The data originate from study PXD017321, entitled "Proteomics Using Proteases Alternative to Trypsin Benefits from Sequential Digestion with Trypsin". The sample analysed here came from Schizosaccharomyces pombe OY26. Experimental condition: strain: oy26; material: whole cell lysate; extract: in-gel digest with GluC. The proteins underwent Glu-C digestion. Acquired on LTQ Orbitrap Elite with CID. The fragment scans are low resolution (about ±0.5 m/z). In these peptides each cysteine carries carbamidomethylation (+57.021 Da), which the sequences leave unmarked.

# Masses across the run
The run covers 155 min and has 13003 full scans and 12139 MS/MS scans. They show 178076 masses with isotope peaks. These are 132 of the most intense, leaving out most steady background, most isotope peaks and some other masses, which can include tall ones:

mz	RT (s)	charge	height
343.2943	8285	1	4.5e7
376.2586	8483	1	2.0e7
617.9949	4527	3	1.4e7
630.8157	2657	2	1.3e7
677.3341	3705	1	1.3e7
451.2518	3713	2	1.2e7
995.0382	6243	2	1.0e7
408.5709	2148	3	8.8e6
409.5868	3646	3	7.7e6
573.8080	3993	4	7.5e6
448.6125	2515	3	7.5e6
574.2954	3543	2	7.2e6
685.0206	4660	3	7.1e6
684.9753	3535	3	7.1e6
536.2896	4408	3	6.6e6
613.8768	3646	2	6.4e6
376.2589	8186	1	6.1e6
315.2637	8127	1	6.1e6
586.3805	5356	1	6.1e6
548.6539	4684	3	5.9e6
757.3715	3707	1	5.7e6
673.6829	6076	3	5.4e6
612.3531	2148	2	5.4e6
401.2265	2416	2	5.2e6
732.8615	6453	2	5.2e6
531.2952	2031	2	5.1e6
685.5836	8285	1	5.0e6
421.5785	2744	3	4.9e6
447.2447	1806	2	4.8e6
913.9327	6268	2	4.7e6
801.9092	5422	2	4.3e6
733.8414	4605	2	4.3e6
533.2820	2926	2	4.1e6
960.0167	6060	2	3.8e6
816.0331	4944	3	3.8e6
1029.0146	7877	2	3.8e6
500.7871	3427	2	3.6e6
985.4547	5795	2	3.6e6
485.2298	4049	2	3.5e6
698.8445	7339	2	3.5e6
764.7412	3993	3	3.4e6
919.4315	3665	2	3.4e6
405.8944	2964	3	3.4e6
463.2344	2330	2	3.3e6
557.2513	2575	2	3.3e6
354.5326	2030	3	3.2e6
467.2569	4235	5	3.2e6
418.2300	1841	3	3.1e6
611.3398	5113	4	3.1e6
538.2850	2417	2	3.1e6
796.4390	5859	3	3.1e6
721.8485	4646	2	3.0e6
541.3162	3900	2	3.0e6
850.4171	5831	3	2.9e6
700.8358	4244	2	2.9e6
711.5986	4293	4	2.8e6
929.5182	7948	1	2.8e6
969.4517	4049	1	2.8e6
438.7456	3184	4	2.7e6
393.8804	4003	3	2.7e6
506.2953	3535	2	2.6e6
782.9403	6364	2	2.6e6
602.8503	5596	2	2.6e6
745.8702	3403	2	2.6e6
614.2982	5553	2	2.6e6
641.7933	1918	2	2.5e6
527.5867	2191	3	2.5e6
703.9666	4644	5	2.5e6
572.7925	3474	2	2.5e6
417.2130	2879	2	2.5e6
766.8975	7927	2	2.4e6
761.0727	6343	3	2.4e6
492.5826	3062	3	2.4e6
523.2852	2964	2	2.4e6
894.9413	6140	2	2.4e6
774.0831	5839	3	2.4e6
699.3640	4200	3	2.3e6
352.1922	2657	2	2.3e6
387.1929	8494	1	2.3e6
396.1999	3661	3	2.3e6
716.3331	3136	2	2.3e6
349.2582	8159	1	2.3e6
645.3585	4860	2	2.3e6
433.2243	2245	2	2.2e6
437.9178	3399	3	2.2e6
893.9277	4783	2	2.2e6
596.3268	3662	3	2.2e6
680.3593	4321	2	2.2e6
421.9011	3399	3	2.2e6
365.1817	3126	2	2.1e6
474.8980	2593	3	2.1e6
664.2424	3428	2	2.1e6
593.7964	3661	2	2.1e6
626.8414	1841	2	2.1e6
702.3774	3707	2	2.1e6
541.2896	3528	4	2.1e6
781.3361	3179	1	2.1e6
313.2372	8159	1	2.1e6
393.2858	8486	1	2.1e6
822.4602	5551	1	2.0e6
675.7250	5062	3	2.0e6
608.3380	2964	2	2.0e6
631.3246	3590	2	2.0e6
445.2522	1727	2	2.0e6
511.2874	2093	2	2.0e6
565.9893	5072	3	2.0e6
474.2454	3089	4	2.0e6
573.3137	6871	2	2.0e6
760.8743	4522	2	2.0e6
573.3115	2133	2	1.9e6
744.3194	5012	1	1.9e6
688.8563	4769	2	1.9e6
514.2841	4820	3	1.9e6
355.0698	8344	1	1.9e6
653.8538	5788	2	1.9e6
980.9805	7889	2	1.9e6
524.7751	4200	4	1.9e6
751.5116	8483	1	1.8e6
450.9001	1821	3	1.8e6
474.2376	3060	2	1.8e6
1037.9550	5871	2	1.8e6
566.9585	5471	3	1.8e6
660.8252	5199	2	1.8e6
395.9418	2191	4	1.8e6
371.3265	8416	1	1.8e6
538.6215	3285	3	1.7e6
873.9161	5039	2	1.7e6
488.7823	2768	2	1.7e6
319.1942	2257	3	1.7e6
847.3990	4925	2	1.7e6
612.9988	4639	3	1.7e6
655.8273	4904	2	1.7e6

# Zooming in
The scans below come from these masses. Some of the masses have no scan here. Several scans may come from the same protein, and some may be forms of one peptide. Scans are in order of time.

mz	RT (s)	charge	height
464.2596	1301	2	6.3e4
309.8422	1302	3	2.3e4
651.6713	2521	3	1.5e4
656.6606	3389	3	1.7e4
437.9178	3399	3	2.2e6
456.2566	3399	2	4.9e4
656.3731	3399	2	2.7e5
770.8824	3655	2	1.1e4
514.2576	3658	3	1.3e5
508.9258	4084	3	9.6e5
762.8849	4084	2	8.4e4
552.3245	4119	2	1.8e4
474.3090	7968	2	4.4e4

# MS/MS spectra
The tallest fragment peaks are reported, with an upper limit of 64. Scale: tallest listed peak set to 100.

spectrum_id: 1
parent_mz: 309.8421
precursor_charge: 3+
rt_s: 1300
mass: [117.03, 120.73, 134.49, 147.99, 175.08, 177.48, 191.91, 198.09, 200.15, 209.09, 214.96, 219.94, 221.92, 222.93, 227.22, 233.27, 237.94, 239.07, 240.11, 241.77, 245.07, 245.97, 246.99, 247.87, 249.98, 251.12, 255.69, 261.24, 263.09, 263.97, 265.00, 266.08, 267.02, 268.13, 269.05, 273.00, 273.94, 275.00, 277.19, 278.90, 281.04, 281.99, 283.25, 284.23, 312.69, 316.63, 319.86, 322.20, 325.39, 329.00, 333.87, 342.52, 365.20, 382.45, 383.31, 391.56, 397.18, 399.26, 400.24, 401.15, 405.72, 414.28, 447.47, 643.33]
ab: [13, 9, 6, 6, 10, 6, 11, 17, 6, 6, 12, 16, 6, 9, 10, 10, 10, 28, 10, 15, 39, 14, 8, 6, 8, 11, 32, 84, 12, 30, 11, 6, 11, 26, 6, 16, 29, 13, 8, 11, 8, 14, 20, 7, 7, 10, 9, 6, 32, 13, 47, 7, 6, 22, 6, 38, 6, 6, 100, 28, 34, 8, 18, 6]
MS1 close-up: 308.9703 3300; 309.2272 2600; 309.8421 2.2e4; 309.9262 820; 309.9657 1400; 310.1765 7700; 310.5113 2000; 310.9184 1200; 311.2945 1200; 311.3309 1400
Identified fragments:
- y6(2+), 400.24
- b6(3+) or y6-18(3+), 261.24
- y2, 245.07
- b4(2+), 263.97
- b2-17, 268.13
- y1, 147.99
- y5, 643.33
- b3, 399.26
- b3(2+), 200.15
- y5(2+), 322.20
Ranking:
1. KRNQRPE (prob. 0.99)
From: Large ribosomal subunit protein eL24A (rpl2401, Q92354) (or a close relative)

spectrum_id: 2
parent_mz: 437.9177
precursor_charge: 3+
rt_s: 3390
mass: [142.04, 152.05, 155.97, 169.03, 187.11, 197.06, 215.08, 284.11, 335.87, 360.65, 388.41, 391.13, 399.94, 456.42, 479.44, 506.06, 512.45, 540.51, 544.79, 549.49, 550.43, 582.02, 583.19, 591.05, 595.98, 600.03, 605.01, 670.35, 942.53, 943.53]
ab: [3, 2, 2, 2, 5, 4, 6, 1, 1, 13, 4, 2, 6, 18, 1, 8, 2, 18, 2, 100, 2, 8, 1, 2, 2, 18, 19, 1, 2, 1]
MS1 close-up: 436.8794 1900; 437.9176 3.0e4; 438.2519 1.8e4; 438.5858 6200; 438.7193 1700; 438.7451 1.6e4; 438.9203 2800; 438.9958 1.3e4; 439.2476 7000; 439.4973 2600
Identified fragments:
- y10(2+), 549.49
- y11(2+), 600.03
- y8(2+), 456.42
- y10-18(2+), 540.51
- y10-18(3+), 360.65
- y9(2+), 506.06
- b2, 215.08
- a2, 187.11
- b2-18, 197.06
- y6, 670.35
Ranking:
1. LTSVIQSSRLAH (prob. 0.99)
From: Large ribosomal subunit protein eL36A (rpl3601, Q92365) (or a close relative)

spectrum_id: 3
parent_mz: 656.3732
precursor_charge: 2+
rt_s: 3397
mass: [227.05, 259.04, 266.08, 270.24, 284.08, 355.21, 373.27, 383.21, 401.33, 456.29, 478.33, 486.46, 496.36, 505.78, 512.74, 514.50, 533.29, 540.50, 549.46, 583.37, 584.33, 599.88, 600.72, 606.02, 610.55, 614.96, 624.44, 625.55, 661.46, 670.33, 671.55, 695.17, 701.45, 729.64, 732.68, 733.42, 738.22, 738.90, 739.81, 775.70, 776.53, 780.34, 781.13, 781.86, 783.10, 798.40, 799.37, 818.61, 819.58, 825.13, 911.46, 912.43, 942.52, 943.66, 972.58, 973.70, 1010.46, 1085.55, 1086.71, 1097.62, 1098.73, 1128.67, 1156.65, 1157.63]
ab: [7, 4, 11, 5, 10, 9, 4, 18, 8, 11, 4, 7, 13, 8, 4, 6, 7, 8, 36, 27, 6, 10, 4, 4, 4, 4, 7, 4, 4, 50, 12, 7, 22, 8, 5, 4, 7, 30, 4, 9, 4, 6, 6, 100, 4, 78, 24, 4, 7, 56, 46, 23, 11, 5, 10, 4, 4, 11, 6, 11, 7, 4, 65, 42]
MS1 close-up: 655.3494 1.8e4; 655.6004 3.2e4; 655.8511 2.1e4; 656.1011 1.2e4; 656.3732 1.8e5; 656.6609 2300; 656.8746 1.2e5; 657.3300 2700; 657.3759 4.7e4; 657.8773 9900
The same neutral mass as scan 2, in a different charge state and at about the same time. Recurring here: scan 2's y6, y8(2+), y9(2+), y10(2+) and y11(2+).
Identified fragments:
- y7, 798.40
- b11, 1156.65
- y6, 670.33
- y8, 911.46
- b11 13C, 1157.63
- y10(2+), 549.46
- y5, 583.37
- y8 13C, 912.43
- b4-18, 383.21
- y4 or b5-18, 496.36
- y10, 1097.62
- y8(2+), 456.29
- b10, 1085.55
- y11(2+), 599.88
- b9, 972.58
- b3-18, 284.08
- y10-18(2+), 540.50
- y9(2+), 505.78
- b4, 401.33
- b6-18, 624.44
- y10 13C, 1098.73
- y2, 227.05
- y5 13C, 584.33
- y7-18, 780.34
- b10 13C, 1086.71
- b9 13C, 973.70
- y9, 1010.46
- a11, 1128.67
- a4, 373.27
Ranking:
1. LTSVIQSSRLAH (prob. 0.99)
From: Large ribosomal subunit protein eL36A (rpl3601, Q92365) (or a close relative)

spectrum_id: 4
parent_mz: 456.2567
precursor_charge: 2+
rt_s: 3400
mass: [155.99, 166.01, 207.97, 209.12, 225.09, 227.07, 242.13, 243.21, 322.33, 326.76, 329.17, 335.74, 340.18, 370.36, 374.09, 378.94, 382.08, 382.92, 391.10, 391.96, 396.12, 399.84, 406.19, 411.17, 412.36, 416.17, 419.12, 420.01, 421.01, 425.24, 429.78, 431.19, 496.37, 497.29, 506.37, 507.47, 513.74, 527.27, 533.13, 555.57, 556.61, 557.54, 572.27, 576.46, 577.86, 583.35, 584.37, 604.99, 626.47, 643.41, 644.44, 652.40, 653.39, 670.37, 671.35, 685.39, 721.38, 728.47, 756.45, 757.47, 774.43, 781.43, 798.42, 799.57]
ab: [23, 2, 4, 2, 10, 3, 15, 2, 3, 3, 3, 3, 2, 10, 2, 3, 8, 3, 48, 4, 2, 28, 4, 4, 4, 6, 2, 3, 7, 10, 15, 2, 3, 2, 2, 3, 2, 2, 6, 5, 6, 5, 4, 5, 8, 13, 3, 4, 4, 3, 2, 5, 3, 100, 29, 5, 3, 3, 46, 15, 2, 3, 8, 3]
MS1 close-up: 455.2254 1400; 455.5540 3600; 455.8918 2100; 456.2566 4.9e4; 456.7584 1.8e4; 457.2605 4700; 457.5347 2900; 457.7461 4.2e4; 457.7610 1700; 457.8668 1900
Relative to scan 3, the neutral mass is about 400.23 Da lighter. The two peak together, so the shorter may have broken off the longer in the ion source. The peaks in common include that scan's y2, y5, y6 and y7. Moved by the same mass, divided by the ion's charge: scan 3's b9 to 572.27 (b5 here), b10 to 685.39 (b6 here), b11 to 756.45 (b7 here), y11(2+) to 399.84 (y7(2+) here).
Identified fragments:
- y6, 670.37
- b7, 756.45
- y6 13C, 671.35
- y7(2+), 399.84
- y1, 155.99
- b7 13C, 757.47
- b2, 242.13
- y5, 583.35
- b2-17, 225.09
- y7, 798.42
- b4, 416.17
- b6, 685.39
- y6-18, 652.40
- b5, 572.27
- y5 13C, 584.37
- b3, 329.17
- y2, 227.07
- y7-17, 781.43
- a7, 728.47
- y7 13C, 799.57
- y4, 496.37
- y3, 340.18
Ranking:
1. IQSSRLAH (prob. 0.99)
From: Large ribosomal subunit protein eL36A (rpl3601, Q92365) (or a close relative)

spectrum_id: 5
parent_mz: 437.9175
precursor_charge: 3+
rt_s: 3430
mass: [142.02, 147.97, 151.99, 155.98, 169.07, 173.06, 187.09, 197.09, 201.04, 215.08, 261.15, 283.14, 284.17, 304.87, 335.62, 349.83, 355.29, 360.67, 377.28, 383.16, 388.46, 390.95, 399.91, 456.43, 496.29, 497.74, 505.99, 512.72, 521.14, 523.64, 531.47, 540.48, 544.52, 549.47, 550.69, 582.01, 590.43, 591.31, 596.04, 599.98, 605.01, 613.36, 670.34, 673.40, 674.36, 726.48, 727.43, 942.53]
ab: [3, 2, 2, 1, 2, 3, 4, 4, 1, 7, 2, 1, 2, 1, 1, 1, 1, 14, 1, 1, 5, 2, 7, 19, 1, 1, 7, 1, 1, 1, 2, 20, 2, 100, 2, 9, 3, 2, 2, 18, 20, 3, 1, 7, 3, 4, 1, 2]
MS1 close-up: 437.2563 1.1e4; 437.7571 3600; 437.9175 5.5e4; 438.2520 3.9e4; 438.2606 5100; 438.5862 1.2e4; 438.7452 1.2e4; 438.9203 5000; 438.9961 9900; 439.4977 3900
The same precursor as scan 2. The peaks in common include scan 2's b2, y8(2+), y9(2+), y10(2+) and y11(2+).
Identified fragments:
- y10(2+), 549.47
- y10-18(2+), 540.48
- y8(2+), 456.43
- y11(2+), 599.98
- y10-18(3+), 360.67
- y9(2+), 505.99
- b2, 215.08
- a2, 187.09
- b2-18, 197.09
Ranking:
1. LTSVIQSSRLAH (prob. 0.99)
From: Large ribosomal subunit protein eL36A (rpl3601, Q92365) (or a close relative)

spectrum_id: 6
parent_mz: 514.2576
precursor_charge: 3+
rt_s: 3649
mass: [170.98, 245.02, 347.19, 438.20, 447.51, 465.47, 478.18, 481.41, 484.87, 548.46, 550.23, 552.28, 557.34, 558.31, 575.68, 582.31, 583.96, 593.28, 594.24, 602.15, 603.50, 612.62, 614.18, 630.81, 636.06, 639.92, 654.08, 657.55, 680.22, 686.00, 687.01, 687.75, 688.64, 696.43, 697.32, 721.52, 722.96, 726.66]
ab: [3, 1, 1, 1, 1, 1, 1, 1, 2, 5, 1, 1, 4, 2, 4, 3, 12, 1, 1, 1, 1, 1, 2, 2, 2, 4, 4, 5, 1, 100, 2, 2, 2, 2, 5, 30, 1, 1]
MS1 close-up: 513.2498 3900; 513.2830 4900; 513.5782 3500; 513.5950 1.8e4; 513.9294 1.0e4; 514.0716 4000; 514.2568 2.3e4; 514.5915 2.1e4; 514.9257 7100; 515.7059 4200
Identified fragments:
- y11(2+), 686.00
- y12(2+), 721.52
- y9(2+), 583.96
- y10(2+), 657.55
- y8(2+), 548.46
- b12(2+), 697.32
- b2, 170.98
Ranking:
1. VAGFAPYERRVM[+15.9949]E (prob. 0.99)
From: Large ribosomal subunit protein eL36A (rpl3601, Q92365) (or a close relative)

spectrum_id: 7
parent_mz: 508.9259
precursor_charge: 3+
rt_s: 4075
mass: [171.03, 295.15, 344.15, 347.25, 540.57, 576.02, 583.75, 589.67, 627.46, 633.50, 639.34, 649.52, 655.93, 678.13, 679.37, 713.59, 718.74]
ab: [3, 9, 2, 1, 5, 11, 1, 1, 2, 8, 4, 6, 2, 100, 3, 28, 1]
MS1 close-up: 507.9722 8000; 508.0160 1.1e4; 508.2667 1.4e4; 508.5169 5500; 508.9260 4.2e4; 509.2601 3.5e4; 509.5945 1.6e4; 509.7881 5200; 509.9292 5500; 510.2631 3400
Against scan 6, this peptide measures about 16.00 Da lighter. Recurring here: that scan's b2. Shifted by that mass, divided by the ion's charge: scan 6's y8(2+) to 540.57, y9(2+) to 576.02, y10(2+) to 649.52, y11(2+) to 678.13, y12(2+) to 713.59.
Identified fragments:
- y11(2+), 678.13
- y12(2+), 713.59
- y9(2+), 576.02
- y10(2+), 649.52
- y8(2+), 540.57
- b2, 171.03
Ranking:
1. VAGFAPYERRVME (prob. 0.90)
From: Large ribosomal subunit protein eL36A (rpl3601, Q92365) (or a close relative)

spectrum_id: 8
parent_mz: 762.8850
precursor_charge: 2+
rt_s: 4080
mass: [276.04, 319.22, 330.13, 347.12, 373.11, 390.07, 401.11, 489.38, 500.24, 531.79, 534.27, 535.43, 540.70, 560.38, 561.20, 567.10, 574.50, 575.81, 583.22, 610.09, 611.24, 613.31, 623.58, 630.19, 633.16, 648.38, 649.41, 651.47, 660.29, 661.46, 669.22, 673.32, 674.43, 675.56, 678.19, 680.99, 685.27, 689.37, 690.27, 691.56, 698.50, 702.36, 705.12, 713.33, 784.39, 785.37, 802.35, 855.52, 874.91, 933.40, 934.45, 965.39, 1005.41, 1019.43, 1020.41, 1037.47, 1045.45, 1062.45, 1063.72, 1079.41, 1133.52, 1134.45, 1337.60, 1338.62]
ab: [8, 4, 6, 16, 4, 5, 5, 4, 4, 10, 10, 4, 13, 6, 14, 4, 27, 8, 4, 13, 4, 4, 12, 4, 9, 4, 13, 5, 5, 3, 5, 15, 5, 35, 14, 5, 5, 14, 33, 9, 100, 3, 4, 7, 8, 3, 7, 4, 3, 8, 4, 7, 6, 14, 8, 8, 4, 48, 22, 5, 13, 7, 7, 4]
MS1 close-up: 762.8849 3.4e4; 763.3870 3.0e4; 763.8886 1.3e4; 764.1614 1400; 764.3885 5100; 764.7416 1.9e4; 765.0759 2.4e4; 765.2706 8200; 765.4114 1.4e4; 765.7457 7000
Same neutral mass as scan 7, in a different charge state and at about the same time. Shared peaks include that scan's y8(2+), y9(2+), y10(2+) and y12(2+).
Identified fragments:
- y8-17, 1062.45
- y5, 690.27
- b10(2+), 574.50
- a4, 347.12
- y5-17, 673.32
- b12(2+) or b7-17, 689.37
- y10(2+), 649.41
- y8(2+), 540.70
- y9-17, 1133.52
- y4, 534.27
- y9(2+), 575.81
- y9-17 13C, 1134.45
- y12(2+), 713.33
- y6-17, 802.35
- y11-17, 1337.60
- y7-17, 965.39
- y5-17 13C, 674.43
- y8, 1079.41
- y11-17 13C, 1338.62
- y4 13C, 535.43
Ranking:
1. VAGFAPYERRVME (prob. 0.99)
From: Large ribosomal subunit protein eL36A (rpl3601, Q92365) (or a close relative)

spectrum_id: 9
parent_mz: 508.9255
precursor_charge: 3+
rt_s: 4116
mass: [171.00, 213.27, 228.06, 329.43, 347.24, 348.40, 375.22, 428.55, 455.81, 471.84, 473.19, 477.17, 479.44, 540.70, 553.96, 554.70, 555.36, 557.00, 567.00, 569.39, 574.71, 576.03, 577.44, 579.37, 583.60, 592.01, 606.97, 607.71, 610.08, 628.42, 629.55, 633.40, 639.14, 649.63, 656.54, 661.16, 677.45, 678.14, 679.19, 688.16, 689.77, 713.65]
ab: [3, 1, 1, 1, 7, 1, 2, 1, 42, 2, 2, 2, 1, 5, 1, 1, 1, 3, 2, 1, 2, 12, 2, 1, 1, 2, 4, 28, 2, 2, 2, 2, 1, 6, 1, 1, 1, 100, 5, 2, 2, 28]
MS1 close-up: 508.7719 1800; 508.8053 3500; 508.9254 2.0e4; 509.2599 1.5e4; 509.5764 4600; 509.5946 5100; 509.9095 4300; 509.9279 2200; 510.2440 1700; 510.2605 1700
Same neutral mass as scan 8, at another charge. The peaks in common include that scan's y9(2+), y10(2+) and y12(2+).
Identified fragments:
- y11(2+), 678.14
- y12(2+), 713.65
- y9(2+), 576.03
- a4, 347.24
- y10(2+), 649.63
- b2, 171.00
Ranking:
1. VAGFAPYERRVME (prob. 0.99)
From: Large ribosomal subunit protein eL36A (rpl3601, Q92365) (or a close relative)

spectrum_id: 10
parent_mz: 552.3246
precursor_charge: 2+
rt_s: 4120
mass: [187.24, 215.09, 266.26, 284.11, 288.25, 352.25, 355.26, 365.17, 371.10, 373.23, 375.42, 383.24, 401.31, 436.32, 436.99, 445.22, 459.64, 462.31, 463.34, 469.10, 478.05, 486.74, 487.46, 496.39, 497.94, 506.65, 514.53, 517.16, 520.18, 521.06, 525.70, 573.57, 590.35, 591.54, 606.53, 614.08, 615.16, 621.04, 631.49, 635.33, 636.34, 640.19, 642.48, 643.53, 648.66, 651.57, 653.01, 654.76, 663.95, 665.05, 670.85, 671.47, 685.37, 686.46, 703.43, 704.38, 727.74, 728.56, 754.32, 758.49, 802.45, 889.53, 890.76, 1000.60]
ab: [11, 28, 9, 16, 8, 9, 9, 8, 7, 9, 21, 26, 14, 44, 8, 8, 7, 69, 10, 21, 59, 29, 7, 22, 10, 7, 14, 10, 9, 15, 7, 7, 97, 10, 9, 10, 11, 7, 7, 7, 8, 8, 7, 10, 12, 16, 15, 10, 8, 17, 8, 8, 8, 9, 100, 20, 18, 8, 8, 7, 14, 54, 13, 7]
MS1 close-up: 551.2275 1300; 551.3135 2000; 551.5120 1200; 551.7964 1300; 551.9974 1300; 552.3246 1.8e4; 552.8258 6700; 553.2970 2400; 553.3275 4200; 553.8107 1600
Compared with scan 2, the neutral mass is about 208.10 Da lighter. The peaks in common include that scan's b2. Shifted by that mass, divided by the ion's charge: scan 2's y6 to 462.31 (y4 here), y8(2+) to 352.25 (y6(2+) here).
Identified fragments:
- y6, 703.43
- y5, 590.35
- y4, 462.31
- y8, 889.53
- y8-18(2+), 436.32
- b2, 215.09
- b4-18, 383.24
- y6 13C, 704.38
- b3-18, 284.11
- b4, 401.31
- y7, 802.45
- a2, 187.24
- y4 13C, 463.34
- y5 13C, 591.54
- y6(2+), 352.25
- a4, 373.23
- y2, 288.25
- y6-18, 685.37
- b6, 642.48
Ranking:
1. LTSVIQSSRL (prob. 0.99)
From: Large ribosomal subunit protein eL36A (rpl3601, Q92365) (or a close relative)

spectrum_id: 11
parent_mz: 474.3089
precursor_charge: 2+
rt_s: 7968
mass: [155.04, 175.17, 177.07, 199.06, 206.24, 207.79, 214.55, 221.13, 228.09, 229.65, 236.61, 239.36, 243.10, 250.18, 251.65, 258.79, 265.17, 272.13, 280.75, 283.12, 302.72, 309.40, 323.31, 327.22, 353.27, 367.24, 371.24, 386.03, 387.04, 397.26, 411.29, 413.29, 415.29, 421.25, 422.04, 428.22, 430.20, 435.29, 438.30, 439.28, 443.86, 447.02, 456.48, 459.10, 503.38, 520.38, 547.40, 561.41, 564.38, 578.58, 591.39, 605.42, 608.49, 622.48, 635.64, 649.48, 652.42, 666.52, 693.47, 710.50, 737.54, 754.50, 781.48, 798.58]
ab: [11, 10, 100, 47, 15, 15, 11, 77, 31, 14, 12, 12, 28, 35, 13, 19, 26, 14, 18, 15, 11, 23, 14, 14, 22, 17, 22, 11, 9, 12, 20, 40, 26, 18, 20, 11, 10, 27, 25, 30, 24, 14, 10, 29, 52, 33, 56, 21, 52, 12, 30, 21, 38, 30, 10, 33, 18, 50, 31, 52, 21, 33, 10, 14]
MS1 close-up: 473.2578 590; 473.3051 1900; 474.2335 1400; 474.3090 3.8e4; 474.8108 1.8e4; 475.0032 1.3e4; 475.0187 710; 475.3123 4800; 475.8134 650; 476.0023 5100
Identified fragments: none
Ranking: unassigned

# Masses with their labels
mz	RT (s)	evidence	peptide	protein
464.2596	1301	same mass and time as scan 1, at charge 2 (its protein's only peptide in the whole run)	KRNQRPE	rpl2401 (or a close relative) (rests on one peptide)
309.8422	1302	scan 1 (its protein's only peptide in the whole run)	KRNQRPE	rpl2401 (or a close relative) (rests on one peptide)
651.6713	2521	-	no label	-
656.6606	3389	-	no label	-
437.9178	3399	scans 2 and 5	LTSVIQSSRLAH	rpl3601 (or a close relative)
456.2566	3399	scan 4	IQSSRLAH	rpl3601 (or a close relative)
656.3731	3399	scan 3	LTSVIQSSRLAH	rpl3601 (or a close relative)
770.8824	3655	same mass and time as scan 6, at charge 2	VAGFAPYERRVM[+15.9949]E	rpl3601 (or a close relative)
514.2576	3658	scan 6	VAGFAPYERRVM[+15.9949]E	rpl3601 (or a close relative)
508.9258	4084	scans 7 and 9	VAGFAPYERRVME	rpl3601 (or a close relative)
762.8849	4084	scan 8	VAGFAPYERRVME	rpl3601 (or a close relative)
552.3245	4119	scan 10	LTSVIQSSRL	rpl3601 (or a close relative)
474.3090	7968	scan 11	no label	-

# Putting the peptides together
- Scans 2, 3, 4, 5, 6, 7, 8, 9 and 10: 4 peptides of Large ribosomal subunit protein eL36A (rpl3601, Q92365). These scans cover residues 45-57 and 88-99 of its 99 residues. Each could also come from a close relative.